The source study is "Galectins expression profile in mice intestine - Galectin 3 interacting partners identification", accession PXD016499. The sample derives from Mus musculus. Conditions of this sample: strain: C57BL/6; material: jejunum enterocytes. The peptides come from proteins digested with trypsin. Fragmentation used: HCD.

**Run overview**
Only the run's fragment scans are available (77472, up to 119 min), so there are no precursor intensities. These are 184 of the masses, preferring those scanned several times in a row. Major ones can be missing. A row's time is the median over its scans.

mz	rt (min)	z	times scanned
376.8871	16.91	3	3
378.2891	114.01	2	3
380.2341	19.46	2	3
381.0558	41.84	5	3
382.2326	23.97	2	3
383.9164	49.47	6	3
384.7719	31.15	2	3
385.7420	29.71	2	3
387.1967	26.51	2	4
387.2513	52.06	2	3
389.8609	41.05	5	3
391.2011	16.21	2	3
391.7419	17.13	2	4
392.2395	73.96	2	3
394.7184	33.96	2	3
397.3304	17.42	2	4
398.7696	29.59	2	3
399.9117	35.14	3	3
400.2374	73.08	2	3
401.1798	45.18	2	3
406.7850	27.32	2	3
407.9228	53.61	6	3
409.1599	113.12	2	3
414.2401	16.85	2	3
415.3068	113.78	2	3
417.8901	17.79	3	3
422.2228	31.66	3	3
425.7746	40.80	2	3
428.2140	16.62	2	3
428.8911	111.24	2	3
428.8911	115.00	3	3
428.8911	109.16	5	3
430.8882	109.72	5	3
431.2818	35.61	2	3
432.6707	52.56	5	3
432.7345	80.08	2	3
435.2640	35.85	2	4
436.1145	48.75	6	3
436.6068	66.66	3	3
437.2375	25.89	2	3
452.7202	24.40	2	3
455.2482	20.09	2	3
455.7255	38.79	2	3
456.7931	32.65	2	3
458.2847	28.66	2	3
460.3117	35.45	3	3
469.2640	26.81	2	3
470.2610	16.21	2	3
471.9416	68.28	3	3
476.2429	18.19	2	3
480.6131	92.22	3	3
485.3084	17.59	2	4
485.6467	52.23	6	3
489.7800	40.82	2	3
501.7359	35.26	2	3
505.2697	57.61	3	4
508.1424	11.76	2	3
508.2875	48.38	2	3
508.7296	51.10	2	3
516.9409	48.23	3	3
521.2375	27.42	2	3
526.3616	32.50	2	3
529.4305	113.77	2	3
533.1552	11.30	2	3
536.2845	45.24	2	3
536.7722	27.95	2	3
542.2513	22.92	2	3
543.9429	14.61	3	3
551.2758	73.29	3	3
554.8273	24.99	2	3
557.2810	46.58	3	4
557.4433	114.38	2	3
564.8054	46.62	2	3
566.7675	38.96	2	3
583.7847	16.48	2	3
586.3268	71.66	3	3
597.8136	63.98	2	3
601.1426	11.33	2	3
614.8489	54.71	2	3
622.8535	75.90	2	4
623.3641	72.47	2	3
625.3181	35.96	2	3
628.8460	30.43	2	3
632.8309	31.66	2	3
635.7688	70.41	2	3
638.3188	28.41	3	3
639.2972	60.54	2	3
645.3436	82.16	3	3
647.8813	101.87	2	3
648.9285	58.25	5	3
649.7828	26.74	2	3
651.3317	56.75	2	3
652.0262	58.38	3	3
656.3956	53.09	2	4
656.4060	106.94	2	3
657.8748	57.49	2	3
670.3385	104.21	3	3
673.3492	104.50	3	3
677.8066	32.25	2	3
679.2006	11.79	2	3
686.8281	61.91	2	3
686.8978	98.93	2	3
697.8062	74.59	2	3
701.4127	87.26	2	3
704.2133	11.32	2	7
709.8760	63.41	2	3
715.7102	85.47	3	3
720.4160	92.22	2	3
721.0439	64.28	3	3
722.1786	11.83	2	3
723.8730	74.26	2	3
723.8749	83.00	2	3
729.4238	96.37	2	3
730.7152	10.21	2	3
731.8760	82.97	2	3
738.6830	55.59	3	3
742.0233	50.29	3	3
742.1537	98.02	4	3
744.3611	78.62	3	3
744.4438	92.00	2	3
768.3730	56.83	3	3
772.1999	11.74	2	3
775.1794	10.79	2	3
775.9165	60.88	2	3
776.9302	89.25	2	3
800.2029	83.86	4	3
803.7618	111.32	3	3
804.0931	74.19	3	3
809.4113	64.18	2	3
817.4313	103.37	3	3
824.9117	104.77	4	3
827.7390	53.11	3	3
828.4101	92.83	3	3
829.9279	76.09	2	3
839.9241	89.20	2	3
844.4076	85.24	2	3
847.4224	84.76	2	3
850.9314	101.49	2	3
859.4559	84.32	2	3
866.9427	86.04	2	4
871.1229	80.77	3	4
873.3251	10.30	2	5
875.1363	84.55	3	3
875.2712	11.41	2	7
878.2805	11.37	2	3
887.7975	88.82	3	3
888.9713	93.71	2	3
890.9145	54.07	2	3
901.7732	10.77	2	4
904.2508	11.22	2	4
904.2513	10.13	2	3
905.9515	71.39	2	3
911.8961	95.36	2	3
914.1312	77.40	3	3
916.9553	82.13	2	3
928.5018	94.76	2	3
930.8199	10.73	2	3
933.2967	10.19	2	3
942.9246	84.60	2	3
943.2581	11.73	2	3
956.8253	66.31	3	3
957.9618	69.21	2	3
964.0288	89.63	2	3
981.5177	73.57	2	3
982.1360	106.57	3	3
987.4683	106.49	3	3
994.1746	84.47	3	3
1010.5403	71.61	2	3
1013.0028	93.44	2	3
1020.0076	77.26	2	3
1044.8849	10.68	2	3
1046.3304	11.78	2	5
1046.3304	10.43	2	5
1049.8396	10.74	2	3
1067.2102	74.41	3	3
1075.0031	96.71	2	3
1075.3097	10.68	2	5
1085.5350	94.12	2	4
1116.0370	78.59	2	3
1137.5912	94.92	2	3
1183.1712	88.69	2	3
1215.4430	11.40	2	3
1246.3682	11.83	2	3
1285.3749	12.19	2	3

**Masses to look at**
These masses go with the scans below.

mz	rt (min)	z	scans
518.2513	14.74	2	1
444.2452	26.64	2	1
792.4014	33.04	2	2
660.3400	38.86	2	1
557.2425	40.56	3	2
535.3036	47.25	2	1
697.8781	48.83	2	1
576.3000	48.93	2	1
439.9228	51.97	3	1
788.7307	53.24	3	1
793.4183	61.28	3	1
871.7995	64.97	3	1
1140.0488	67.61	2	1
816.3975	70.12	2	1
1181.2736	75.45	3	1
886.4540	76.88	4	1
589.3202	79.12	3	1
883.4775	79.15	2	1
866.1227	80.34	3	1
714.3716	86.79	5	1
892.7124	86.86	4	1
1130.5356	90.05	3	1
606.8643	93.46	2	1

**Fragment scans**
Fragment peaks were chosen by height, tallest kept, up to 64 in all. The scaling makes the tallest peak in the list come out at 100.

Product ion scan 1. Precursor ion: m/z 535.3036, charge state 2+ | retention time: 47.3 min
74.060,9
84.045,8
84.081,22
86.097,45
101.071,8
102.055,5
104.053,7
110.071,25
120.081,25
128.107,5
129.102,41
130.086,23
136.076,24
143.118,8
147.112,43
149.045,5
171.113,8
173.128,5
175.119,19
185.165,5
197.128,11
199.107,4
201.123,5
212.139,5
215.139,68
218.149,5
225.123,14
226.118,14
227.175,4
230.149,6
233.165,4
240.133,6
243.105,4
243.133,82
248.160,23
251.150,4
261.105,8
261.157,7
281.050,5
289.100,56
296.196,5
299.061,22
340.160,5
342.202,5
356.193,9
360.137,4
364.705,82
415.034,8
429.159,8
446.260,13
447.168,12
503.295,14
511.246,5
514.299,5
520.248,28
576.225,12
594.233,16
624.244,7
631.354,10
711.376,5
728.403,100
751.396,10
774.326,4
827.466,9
Peaks accounted for:
728.403	y6
243.133	b2
364.705	y6(2+)
215.139	a2
86.097	Imm-L/I
175.119	y1
226.118	int(PQ)
225.123	b2-H2O
503.295	y4
197.128	int(VP)
631.354	y5
827.466	y7
356.193	y6-NH3(2+)
74.060	Imm-T
101.071	Imm-Q
84.045	Imm-E-H2O
711.376	y6-NH3
340.160	int(PQN)
342.202	b3
102.055	a1
Suggested sequence: ELVPQNLTR (99%)

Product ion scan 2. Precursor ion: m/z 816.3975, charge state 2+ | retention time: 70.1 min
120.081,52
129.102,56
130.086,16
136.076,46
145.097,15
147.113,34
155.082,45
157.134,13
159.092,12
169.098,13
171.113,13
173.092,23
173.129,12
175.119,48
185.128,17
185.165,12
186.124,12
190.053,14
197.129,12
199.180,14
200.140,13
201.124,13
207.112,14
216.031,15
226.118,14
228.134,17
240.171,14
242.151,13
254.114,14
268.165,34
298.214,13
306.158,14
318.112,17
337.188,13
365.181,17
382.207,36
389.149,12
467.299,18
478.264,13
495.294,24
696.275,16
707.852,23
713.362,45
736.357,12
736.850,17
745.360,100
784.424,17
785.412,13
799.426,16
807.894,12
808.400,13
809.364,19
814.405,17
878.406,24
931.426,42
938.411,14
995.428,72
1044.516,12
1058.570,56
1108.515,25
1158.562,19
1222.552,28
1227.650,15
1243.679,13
Peaks accounted for:
745.360	y13(2+)
995.428	y8
175.119	y1
713.362	y13-CH4SO(2+)
931.426	y8-CH4SO
382.207	int(PGLN)
268.165	int(PGL)
1222.552	y10
1108.515	y9
495.294	int(PGLNL)
1158.562	y10-CH4SO
809.364	y6
736.850	y13-NH3(2+)
696.275	y5
226.118	int(APG)
938.411	y7
306.158	y2
808.400	precursor-NH3(2+) M+1
807.894	precursor-NH3(2+)
1044.516	y9-CH4SO
736.357	y13-H2O(2+)
Suggested sequence: AAPGLNLGEIM(ox)NEMR (95%) or AAPGLNLGEIMNEM(ox)R (5%)
The peaks do not settle the modification site.

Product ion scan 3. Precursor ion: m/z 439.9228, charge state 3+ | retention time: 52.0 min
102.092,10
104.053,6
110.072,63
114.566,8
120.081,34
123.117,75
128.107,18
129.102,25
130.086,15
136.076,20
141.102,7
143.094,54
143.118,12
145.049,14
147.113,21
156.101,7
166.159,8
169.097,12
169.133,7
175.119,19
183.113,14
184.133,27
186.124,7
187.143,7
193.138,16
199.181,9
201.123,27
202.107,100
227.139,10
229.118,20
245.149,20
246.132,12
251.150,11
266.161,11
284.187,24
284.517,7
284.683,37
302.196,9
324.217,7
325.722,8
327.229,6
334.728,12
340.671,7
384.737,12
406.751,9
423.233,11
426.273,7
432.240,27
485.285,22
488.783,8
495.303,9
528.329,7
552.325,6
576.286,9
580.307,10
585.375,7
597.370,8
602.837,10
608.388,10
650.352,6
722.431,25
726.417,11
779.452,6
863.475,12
Peaks accounted for:
110.072	Imm-H
432.240	y7(2+)
201.123	a2
129.102	y1-H2O
147.113	y1
229.118	b2
130.086	y1-NH3
863.475	y7
726.417	y6
266.161	y2-H2O
423.233	y7-H2O(2+)
602.837	y10(2+)
597.370	y5
488.783	y8(2+)
Suggested sequence: LDLIHESILHK (99%)

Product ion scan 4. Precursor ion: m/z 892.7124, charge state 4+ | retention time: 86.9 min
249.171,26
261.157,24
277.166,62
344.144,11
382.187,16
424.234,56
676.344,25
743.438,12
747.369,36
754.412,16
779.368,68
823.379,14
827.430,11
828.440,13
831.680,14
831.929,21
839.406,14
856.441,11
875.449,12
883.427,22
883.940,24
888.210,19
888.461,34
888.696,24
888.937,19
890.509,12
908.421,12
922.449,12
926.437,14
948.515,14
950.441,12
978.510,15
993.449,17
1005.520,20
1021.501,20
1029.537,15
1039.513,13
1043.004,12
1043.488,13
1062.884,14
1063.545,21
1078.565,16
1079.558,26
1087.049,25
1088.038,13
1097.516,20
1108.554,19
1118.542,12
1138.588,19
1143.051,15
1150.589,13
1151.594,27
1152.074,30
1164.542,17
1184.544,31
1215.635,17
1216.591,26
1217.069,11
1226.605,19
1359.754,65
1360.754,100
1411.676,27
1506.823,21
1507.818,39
Peaks accounted for: none
Suggested sequence: unknown

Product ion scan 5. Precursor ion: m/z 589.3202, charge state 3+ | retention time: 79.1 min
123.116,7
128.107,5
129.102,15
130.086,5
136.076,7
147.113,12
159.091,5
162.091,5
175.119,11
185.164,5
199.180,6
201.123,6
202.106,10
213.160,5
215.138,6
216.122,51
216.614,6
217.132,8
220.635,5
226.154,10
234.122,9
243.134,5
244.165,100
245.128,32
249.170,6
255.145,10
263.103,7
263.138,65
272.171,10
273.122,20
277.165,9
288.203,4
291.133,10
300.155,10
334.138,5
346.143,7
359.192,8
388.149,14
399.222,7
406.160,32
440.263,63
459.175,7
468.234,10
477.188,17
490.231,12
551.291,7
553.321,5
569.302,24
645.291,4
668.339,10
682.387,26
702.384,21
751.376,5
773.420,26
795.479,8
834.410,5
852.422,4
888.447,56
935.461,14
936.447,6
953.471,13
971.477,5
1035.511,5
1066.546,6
Peaks accounted for:
440.263	y4
682.387	y6
569.302	y5
953.471	b8-H2O
175.119	y1
668.339	b5
272.171	y2
255.145	y2-NH3
277.165	b2
551.291	y5-H2O
136.076	Imm-Y
249.170	a2
1066.546	b9-H2O
751.376	b6-H2O
220.635	y4(2+)
971.477	b8
852.422	b7-H2O
Suggested sequence: (+26)-IHYLDTTTLIEPAPR (80%) or something else (20%)

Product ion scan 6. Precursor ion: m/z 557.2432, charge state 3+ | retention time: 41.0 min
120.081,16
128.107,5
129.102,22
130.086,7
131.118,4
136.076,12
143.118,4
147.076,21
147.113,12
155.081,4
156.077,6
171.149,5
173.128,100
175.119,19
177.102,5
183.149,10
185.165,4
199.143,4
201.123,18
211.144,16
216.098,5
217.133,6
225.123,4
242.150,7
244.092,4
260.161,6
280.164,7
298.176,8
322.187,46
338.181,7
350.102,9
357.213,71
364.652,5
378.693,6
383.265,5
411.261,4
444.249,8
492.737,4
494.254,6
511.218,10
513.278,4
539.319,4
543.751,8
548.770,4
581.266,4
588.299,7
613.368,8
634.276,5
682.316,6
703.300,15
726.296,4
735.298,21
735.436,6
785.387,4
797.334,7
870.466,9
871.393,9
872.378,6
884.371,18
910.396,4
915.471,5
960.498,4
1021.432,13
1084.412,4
Peaks accounted for:
173.128	a2
322.187	y2
735.298	y13(2+)
175.119	y1
884.371	y8
201.123	b2
120.081	Imm-F
703.300	y13-CH4SO(2+)
1021.432	y9
511.218	y9(2+)
350.102	int(SDM(ox))
797.334	y7
260.161	a3
682.316	y6
634.276	y11(2+)
726.296	y13-H2O(2+)
581.266	y5
Suggested sequence: SLSDM(ox)VHSDTSGDFR (99%)

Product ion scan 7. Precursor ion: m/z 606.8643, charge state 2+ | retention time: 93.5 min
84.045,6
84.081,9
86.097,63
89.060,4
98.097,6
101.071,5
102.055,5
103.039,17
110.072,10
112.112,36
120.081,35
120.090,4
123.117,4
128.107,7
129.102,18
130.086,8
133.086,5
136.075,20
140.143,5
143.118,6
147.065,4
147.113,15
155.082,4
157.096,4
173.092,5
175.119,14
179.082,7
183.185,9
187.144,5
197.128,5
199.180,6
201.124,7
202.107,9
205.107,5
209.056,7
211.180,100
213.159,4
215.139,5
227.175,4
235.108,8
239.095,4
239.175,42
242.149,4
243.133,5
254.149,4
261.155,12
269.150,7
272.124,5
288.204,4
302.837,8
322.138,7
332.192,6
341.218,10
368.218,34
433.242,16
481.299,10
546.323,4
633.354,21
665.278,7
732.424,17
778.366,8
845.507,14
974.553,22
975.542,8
Peaks accounted for:
211.180	a2
86.097	Imm-L/I
239.175	b2
368.218	b3
974.553	y9
633.354	y6
129.102	y1-H2O
732.424	y7
433.242	y4
147.113	y1
845.507	y8
261.155	y2
481.299	b4
84.081	Imm-K-NH3
130.086	y1-NH3
201.124	int(SI)
84.045	Imm-E-H2O
332.192	y3
98.097	a1
215.139	int(IT)
197.128	int(IT-H2O)
102.055	Imm-E
187.144	int(IT-CO)
173.092	int(TA)
243.133	int(LE)
155.082	int(TA-H2O)
546.323	y5
213.159	int(LV)
Suggested sequence: (+26)-VLELVSITANK (85%) or something else (15%)

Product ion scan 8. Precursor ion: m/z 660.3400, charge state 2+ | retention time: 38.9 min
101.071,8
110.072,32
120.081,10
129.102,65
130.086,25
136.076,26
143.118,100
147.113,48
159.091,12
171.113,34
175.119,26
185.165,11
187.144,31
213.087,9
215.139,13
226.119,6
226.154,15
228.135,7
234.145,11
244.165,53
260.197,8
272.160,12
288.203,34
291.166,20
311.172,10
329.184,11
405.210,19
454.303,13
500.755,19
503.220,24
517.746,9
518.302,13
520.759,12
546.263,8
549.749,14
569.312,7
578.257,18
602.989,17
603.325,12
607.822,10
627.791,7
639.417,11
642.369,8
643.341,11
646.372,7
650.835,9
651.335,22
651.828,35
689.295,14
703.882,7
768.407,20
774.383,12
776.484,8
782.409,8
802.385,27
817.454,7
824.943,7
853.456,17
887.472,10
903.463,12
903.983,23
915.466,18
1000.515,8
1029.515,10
Peaks accounted for:
129.102	y1-H2O
147.113	y1
651.828	precursor-NH3(2+)
802.385	b7
130.086	y1-NH3
503.220	b5
651.335	precursor-H2O(2+)
291.166	y3
405.210	y4
915.466	b8
689.295	b6
159.091	Imm-W
234.145	y2
887.472	a8
1029.515	b9
817.454	y7
Suggested sequence: RSGSDWILNGSK (99%)
Likely co-fragmented peptide: GITGIEDKEAWHGKPLPK/3 at m/z 659.36, with b2 171.113, y2 244.165, b3 272.160, b4 329.184, y4 454.303, y6 639.417

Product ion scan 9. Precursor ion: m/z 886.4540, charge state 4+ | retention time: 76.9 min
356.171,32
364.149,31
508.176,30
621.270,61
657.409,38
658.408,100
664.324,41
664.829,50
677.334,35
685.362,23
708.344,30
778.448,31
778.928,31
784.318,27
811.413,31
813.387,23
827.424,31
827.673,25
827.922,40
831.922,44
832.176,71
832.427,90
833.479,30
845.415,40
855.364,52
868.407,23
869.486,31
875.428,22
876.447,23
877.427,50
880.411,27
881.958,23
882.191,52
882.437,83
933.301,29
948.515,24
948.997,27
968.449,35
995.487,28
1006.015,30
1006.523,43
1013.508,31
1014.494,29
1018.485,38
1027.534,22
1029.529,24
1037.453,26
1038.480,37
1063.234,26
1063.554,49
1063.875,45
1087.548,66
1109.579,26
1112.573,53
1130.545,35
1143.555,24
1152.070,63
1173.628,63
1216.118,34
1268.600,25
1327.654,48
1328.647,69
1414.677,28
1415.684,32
Peaks accounted for:
832.427	y29(4+) M+2
882.437	precursor-NH3(4+) M+1
832.176	y29(4+) M+1
1087.548	y19(2+)
1152.070	y20(2+)
1112.573	b10
882.191	precursor-NH3(4+)
831.922	y29(4+)
1006.523	y18(2+) M+1
1216.118	y21(2+)
356.171	b3
1415.684	b25-H2O(2+)
1013.508	b9
1006.015	y18(2+)
833.479	y15(2+)
995.487	b9-H2O
948.515	y17(2+)
1143.555	y20-NH3(2+)
1029.529	y27(3+)
685.362	b12(2+)
881.958	precursor-H2O(4+)
813.387	b7
Suggested sequence: FAHTNIESLVKEYDDN(deam)GEGITIFRPLHLANK (85%) or something else (15%)

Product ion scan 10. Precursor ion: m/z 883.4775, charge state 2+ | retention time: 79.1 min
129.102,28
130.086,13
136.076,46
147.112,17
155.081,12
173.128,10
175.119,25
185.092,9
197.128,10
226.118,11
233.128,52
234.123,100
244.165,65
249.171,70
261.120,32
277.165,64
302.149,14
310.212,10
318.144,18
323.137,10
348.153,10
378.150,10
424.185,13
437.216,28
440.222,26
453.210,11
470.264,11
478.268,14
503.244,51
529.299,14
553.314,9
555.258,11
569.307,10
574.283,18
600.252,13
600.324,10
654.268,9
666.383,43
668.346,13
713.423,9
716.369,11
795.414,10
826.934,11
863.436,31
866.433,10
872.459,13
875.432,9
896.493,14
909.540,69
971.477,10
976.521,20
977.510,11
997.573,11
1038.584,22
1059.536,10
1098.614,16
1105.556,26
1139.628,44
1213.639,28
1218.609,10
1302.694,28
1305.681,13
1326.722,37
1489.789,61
Peaks accounted for:
249.171	a2
277.165	b2
1489.789	y13
136.076	Imm-Y
1326.722	y12
1213.639	y11
440.222	b3
175.119	y1
1098.614	y10
668.346	b5
997.573	y9
569.307	y5
971.477	b8
553.314	b4
Suggested sequence: (+26)-IHYLDTTTLIEPAPR (40%) or something else (60%)

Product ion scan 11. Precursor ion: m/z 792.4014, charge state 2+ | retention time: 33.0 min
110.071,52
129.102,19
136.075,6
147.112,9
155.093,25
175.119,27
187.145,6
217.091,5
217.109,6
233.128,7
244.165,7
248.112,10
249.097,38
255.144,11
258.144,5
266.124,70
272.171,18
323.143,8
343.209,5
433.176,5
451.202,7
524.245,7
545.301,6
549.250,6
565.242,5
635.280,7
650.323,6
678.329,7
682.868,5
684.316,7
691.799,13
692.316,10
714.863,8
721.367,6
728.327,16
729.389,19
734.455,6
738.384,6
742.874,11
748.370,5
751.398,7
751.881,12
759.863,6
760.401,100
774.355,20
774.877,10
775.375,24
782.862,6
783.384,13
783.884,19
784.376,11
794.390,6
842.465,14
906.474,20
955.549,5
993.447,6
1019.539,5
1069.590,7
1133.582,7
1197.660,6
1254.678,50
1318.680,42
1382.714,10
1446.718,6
Peaks accounted for:
760.401	precursor-CH4SO(2+)
266.124	b2
110.071	Imm-H
1254.678	y12-CH4SO
1318.680	y12
249.097	b2-NH3
175.119	y1
775.375	y7-H2O
906.474	y8
783.884	precursor-NH3(2+)
729.389	y7-CH4SO
272.171	y2
842.465	y8-CH4SO
783.384	precursor-H2O(2+)
255.144	y2-NH3
248.112	b2-H2O
714.863	y13-H2O(2+)
323.143	b3
678.329	b6
1069.590	y10-CH4SO
1133.582	y10
451.202	b4
545.301	y5
1197.660	y11-CH4SO
1446.718	y13
1019.539	y9
343.209	y3
565.242	b5
955.549	y9-CH4SO
Suggested sequence: HQGQNLLTM(ox)TTAPR (99%)

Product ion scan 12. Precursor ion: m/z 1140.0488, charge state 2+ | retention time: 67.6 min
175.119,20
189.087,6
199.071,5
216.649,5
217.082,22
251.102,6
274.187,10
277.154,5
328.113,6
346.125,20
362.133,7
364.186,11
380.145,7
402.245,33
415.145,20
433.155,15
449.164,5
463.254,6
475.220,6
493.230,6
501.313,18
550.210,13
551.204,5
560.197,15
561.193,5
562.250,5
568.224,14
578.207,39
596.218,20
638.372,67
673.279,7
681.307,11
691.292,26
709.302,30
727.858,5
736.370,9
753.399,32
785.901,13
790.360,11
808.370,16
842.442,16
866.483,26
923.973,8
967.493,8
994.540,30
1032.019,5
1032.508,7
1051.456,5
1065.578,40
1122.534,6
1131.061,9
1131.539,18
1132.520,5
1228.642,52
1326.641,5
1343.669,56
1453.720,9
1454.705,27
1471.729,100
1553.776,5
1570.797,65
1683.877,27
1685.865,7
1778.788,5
Peaks accounted for:
1471.729	y12
638.372	y5
1570.797	y13
1343.669	y11
1228.642	y10
1065.578	y9
578.207	b5-H2O
402.245	y3
753.399	y6
709.302	b6
994.540	y8
1454.705	y12-NH3
1683.877	y14
866.483	y7
691.292	b6-H2O
217.082	b2
415.145	b4-H2O
175.119	y1
346.125	b3
596.218	b5
501.313	y4
1131.539	precursor-NH3(2+)
842.442	y14(2+)
808.370	b7
433.155	b4
568.224	a5
785.901	y13(2+)
681.307	a6
790.360	b7-H2O
364.186	int(SYL)
274.187	y2
736.370	y12(2+)
1453.720	y12-H2O
923.973	y15(2+)
967.493	y16(2+)
362.133	int(ESY-H2O)
380.145	int(ESY)
493.230	int(ESYL)
328.113	b3-H2O
189.087	a2
463.254	int(SYLV)
251.102	int(SY)
277.154	int(YL)
1051.456	b9
1326.641	y11-NH3
1553.776	y13-NH3
199.071	b2-H2O
1032.019	y17(2+)
727.858	y12-NH3(2+)
1778.788	b15
Suggested sequence: SEESYLVQDYAQLDHVQVR (99%)

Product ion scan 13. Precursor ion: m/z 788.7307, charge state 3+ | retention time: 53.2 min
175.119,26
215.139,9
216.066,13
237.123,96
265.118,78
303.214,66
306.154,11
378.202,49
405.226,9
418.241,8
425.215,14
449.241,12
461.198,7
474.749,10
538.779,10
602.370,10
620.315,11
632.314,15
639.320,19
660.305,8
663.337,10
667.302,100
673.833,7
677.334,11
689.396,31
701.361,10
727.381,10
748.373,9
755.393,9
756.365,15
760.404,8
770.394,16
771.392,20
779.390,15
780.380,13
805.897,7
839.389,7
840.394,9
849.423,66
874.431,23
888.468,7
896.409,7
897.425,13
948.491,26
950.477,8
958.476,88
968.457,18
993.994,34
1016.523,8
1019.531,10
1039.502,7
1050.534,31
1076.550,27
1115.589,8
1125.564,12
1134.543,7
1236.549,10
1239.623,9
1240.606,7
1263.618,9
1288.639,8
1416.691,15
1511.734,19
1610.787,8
Peaks accounted for:
237.123	a2
958.476	y19(2+)
265.118	b2
849.423	y7
303.214	y2
378.202	b3
993.994	y20(2+)
1050.534	y21(2+)
689.396	y6
1076.550	y10
948.491	y8
175.119	y1
874.431	y17(2+)
1511.734	y15
1416.691	b15
756.365	y15(2+)
425.215	y7(2+)
1125.564	b12
449.241	b4
620.315	y11(2+)
306.154	int(PAH)
1019.531	y9
538.779	y10(2+)
474.749	y8(2+)
1239.623	y11
405.226	int(PAHV)
418.241	y3
1288.639	b13
1610.787	y16
805.897	y16(2+)
Suggested sequence: TYLAPAHVGSGAYGAVC(cam)SAIDKR (99%)

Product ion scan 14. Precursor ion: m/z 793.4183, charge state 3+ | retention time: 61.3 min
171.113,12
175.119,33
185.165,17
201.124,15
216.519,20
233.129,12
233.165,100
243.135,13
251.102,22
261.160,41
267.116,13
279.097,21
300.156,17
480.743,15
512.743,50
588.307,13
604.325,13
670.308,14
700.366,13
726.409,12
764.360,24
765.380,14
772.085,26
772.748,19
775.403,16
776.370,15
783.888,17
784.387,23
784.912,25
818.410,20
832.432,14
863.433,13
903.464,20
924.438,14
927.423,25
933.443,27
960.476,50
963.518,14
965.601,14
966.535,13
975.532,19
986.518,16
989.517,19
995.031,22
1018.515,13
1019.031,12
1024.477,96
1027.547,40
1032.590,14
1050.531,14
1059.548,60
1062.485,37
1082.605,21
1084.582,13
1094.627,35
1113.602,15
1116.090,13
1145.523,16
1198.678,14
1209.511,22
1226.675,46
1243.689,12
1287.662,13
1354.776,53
Peaks accounted for:
233.165	a2
1024.477	y9
1059.548	y18(2+)
1354.776	b11
960.476	y9-CH4SO
512.743	y9(2+)
1226.675	b10
261.160	b2
1027.547	y18-CH4SO(2+)
772.085	precursor-CH4SO(3+)
927.423	y8
764.360	y7
995.031	y17(2+)
903.464	b7
986.518	y17-NH3(2+)
480.743	y9-CH4SO(2+)
1113.602	b9
1050.531	y18-H2O(2+)
1198.678	a10
1116.090	y19(2+)
243.135	int(LE)
700.366	y7-CH4SO
171.113	int(AV)
726.409	b12(2+)
Suggested sequence: FLEEEVRPLLKPYGNEM(ox)AVK (90%)

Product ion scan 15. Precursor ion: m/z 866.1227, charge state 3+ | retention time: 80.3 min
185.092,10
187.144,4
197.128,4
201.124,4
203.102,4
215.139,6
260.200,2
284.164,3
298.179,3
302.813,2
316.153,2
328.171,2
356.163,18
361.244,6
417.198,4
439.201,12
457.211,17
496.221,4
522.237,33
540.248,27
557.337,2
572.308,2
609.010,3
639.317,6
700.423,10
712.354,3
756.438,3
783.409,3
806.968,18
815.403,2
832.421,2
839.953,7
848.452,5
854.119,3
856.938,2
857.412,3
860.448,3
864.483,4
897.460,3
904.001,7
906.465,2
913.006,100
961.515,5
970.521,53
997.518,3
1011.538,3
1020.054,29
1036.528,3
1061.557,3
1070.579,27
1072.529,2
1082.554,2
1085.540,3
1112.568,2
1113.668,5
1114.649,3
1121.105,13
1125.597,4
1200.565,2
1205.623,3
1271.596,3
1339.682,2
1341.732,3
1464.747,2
Peaks accounted for:
913.006	y16(2+)
970.521	y17(2+)
1020.054	y18(2+)
1070.579	y19(2+)
540.248	b5-H2O
806.968	y14(2+)
356.163	b3
457.211	b4
1121.105	y20(2+)
439.201	b4-H2O
185.092	int(TT-H2O)
700.423	y6
904.001	y16-H2O(2+)
639.317	b6-H2O
361.244	y3
215.139	int(LT)
1113.668	y9
961.515	y17-H2O(2+)
201.124	int(TV)
203.102	int(TT)
187.144	int(LT-CO)
864.483	y15(2+)
417.198	int(TTVD)
197.128	int(LT-H2O)
1011.538	y18-NH3(2+)
860.448	precursor-NH3(3+)
756.438	y13(2+)
316.153	int(TVD)
328.171	a3
260.200	y2
557.337	y9(2+)
Suggested sequence: C(pyrocam)VLTTVDPDTGIIDRKEPLETLK (70%) or something else (30%)

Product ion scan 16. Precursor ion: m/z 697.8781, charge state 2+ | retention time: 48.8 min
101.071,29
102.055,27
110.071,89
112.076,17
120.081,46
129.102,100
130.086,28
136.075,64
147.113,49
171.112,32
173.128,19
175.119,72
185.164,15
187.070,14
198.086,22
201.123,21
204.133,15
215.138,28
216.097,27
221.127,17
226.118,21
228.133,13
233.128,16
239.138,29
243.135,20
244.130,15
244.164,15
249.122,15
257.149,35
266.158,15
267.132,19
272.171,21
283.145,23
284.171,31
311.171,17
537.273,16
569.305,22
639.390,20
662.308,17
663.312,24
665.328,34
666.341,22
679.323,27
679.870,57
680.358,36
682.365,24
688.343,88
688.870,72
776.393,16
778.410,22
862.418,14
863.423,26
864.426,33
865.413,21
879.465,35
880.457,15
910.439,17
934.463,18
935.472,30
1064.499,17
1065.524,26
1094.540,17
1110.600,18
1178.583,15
Peaks accounted for: none
Suggested sequence: not identified

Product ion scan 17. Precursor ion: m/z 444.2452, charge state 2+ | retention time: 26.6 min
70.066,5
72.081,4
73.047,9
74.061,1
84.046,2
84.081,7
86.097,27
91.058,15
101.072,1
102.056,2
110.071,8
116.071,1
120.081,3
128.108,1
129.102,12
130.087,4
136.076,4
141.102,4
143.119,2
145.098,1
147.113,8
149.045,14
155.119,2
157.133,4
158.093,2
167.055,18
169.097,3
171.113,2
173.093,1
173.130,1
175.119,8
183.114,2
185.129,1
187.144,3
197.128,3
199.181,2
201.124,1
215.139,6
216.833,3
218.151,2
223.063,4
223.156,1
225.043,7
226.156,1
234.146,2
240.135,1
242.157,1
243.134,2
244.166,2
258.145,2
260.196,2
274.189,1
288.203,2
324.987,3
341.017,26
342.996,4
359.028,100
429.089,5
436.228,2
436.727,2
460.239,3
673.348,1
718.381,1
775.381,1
Peaks accounted for:
86.097	Imm-L/I
129.102	y1-H2O
147.113	y1
84.081	Imm-K-NH3
215.139	b2
70.066	Imm-P
72.081	Imm-V
130.087	y1-NH3
187.144	a2
197.128	b2-H2O
460.239	y4
84.046	Imm-E-H2O
102.056	Imm-E
234.146	y2
673.348	y6
74.061	Imm-T
Suggested sequence: ITVNPESK (55%) or something else (45%)

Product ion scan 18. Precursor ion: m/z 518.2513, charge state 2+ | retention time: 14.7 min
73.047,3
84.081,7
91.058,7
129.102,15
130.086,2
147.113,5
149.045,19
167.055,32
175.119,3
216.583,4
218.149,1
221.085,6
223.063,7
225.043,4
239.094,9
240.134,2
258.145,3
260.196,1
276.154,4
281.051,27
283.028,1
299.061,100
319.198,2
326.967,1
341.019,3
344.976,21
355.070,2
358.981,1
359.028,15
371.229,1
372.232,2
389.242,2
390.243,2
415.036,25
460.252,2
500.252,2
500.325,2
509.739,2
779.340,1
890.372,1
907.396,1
Peaks accounted for:
129.102	y1-H2O
84.081	Imm-K-NH3
147.113	y1
509.739	precursor-NH3(2+)
319.198	y3
240.134	b2-NH3
130.086	y1-NH3
907.396	y8
779.340	y7
218.149	y2
890.372	y8-NH3
Suggested sequence: KQESEDTAK (90%)

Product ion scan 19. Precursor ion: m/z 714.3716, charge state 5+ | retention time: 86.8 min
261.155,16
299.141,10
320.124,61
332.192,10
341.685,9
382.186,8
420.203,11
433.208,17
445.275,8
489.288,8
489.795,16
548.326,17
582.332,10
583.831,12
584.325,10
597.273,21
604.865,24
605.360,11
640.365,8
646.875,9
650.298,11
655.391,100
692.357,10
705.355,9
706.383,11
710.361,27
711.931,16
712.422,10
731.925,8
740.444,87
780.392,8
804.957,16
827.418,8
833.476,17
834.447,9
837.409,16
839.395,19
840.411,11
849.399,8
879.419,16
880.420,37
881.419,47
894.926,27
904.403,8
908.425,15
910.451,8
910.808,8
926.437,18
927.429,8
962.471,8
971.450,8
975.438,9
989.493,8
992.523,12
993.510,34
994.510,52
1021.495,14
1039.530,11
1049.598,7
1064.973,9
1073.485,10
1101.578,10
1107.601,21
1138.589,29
Peaks accounted for:
655.391	y11(2+)
740.444	y13(2+)
1138.589	b10
710.361	b6
894.926	b15(2+)
604.865	y10(2+)
597.273	b5
839.395	b7
926.437	b8
548.326	y9(2+)
833.476	y15(2+)
711.931	y12(2+)
804.957	y14(2+)
837.409	b14(2+)
261.155	y2
908.425	b8-H2O
1021.495	b9-H2O
1039.530	b9
420.203	b7(2+)
1073.485	b19(2+)
332.192	y3
582.332	y5
299.141	b5(2+)
692.357	b6-H2O
1064.973	b19-NH3(2+)
646.875	y11-NH3(2+)
731.925	y13-NH3(2+)
971.450	b17-H2O(2+)
382.186	b3
445.275	y4
Suggested sequence: (+26)-FAHTNIESLVKEYDDNGEGITIFRPLHLANK (85%) or something else (15%)

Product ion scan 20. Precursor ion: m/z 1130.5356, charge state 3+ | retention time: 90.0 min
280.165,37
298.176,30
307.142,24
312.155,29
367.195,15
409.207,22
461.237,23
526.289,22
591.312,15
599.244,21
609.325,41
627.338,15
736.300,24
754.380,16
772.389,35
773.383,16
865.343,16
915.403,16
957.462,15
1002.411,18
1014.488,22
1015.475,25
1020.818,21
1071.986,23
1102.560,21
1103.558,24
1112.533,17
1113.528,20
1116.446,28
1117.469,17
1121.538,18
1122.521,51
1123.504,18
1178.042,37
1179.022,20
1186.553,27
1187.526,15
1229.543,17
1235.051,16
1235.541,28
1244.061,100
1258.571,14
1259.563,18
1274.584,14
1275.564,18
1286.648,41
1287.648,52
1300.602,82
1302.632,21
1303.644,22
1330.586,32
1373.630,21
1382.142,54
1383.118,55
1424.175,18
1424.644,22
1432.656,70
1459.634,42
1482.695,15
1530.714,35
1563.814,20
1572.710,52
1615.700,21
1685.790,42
Peaks accounted for:
1244.061	y20(2+)
1300.602	y21(2+)
1432.656	y23(2+)
1382.142	y22(2+)
1572.710	y12
1122.521	y18(2+)
1459.634	y11
1685.790	y13
609.325	b6-H2O
280.165	int(PVT-H2O)
1178.042	y19-NH3(2+)
1530.714	y25(2+)
772.389	b7-H2O
1330.586	y10
298.176	int(PVT)
312.155	b3-H2O
1235.541	y20-NH3(2+)
1116.446	y8
1186.553	y19(2+)
307.142	y2
736.300	y5
1071.986	y17(2+)
461.237	int(PVTY)
1014.488	y16(2+)
526.289	b5
409.207	b4-H2O
1020.818	y25(3+)
599.244	y4
1373.630	y22-NH3(2+)
1113.528	y18-H2O(2+)
1002.411	y7
1229.543	y9
865.343	y6
1235.051	y20-H2O(2+)
627.338	b6
Suggested sequence: (ac)-LSSPVTYIDQTDDNIIIETLNHEHYEC(cam)K (75%) or something else (25%)

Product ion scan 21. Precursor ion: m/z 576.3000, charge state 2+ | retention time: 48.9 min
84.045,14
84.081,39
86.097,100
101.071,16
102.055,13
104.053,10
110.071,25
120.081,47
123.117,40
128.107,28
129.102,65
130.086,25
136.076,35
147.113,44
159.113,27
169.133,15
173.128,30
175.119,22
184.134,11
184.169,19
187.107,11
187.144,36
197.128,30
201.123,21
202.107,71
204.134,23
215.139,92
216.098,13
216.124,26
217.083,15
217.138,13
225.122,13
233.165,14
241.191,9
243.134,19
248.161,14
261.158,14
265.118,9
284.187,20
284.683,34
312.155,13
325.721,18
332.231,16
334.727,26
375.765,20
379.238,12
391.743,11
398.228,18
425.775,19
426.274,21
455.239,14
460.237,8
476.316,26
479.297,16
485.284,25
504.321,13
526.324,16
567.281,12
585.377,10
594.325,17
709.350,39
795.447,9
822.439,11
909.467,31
Peaks accounted for:
86.097	Imm-L/I
215.139	a2
129.102	y1-H2O
120.081	Imm-F
147.113	y1
84.081	Imm-K-NH3
709.350	y6
909.467	y8
130.086	y1-NH3
204.134	y2
243.134	b2
594.325	y5
479.297	y4
332.231	y3
84.045	Imm-E-H2O
455.239	y8(2+)
312.155	b3-H2O
225.122	b2-H2O
102.055	a1
187.107	y2-NH3
822.439	y7
Suggested sequence: ELSLDDFKGK (99%)

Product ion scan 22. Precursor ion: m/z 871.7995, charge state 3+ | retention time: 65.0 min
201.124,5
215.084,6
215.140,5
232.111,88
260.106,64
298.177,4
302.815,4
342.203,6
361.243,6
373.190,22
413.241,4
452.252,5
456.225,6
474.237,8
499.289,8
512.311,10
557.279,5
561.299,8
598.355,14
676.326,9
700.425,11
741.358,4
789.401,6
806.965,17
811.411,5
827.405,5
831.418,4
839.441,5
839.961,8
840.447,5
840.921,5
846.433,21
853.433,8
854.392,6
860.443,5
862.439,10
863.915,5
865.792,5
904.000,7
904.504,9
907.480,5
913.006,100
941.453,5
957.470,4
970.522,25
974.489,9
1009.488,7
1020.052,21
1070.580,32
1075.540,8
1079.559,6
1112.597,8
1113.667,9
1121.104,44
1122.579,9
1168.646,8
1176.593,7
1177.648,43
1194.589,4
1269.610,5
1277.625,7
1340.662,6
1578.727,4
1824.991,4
Peaks accounted for:
913.006	y16(2+)
232.111	a2
260.106	b2
1121.104	y20(2+)
1177.648	y21(2+)
1070.580	y19(2+)
970.522	y17(2+)
373.190	b3
1020.052	y18(2+)
806.965	y14(2+)
700.425	y6
1113.667	y9
904.504	y16-NH3(2+)
474.237	b4
1112.597	y20-NH3(2+)
1168.646	y21-H2O(2+)
904.000	y16-H2O(2+)
361.243	y3
456.225	b4-H2O
342.203	y6-NH3(2+)
557.279	b5-H2O
865.792	precursor-H2O(3+)
215.140	int(LT)
201.124	int(TV)
1824.991	y16
957.470	b17(2+)
Suggested sequence: C(cam)VLTTVDPDTGIIDRKEPLETLK (90%)

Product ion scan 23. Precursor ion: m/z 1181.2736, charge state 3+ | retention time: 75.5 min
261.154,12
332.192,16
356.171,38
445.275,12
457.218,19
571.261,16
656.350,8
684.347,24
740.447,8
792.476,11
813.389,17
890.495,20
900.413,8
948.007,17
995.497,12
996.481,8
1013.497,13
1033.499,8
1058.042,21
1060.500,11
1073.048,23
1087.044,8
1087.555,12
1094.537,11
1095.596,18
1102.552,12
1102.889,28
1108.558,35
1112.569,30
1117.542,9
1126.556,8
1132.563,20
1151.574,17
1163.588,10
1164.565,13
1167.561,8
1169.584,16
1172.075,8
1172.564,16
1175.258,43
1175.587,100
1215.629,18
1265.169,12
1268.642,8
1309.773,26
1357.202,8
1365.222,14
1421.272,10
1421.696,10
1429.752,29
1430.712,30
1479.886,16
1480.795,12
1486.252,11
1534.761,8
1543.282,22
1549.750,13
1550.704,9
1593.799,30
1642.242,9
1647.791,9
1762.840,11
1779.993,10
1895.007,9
Against scan 9, the neutral mass is about 0.99 Da lighter. The peaks in common include that scan's b3, b7, b9 and b10. Moved by the same mass, divided by the ion's charge: that scan's y17(2+) to 948.007, y19(2+) to 1087.044, y20(2+) to 1151.574, y21(2+) to 1215.629.
Peaks accounted for:
1175.587	precursor-NH3(3+)
1175.258	precursor-H2O(3+)
356.171	b3
1593.799	y28(2+)
1112.569	b10
1429.752	y25(2+)
1309.773	y11
684.347	b6
1543.282	y27(2+)
890.495	y16(2+)
457.218	b4
1215.629	y21(2+)
1151.574	y20(2+)
813.389	b7
948.007	y17(2+)
1479.886	y13
332.192	y3
571.261	b5
1365.222	y24(2+)
1013.497	b9
445.275	y4
261.154	y2
1087.555	y19(2+) M+1
995.497	b9-H2O
1265.169	y22(2+)
1486.252	y26(2+)
1762.840	b15
792.476	y7
1060.500	b19(2+)
1779.993	y16
1647.791	b14
1895.007	y17
740.447	y13(2+)
1167.561	b21(2+)
1534.761	y27-NH3(2+)
900.413	b8
656.350	a6
1087.044	y19(2+)
996.481	b9-NH3
Suggested sequence: FAHTNIESLVKEYDDNGEGITIFRPLHLANK (99%)

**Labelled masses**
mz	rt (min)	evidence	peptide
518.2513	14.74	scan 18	KQESEDTAK
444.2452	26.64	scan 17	ITVNPESK (uncertain)
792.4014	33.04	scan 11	HQGQNLLTM(ox)TTAPR
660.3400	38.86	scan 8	RSGSDWILNGSK
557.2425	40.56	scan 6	SLSDM(ox)VHSDTSGDFR
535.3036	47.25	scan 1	ELVPQNLTR
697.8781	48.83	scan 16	unassigned
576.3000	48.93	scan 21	ELSLDDFKGK
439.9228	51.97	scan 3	LDLIHESILHK
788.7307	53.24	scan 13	TYLAPAHVGSGAYGAVC(cam)SAIDKR
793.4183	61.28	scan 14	FLEEEVRPLLKPYGNEM(ox)AVK
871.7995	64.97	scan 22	C(cam)VLTTVDPDTGIIDRKEPLETLK
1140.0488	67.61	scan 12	SEESYLVQDYAQLDHVQVR
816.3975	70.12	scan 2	AAPGLNLGEIM(ox)NEMR (site uncertain)
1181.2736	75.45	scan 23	FAHTNIESLVKEYDDNGEGITIFRPLHLANK
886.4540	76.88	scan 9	FAHTNIESLVKEYDDN(deam)GEGITIFRPLHLANK
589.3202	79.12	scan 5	(+26)-IHYLDTTTLIEPAPR (uncertain)
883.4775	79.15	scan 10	(+26)-IHYLDTTTLIEPAPR (only a guess)
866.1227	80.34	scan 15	C(pyrocam)VLTTVDPDTGIIDRKEPLETLK (uncertain)
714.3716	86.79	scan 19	(+26)-FAHTNIESLVKEYDDNGEGITIFRPLHLANK
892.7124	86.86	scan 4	unassigned
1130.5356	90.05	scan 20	(ac)-LSSPVTYIDQTDDNIIIETLNHEHYEC(cam)K (uncertain)
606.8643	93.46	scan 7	(+26)-VLELVSITANK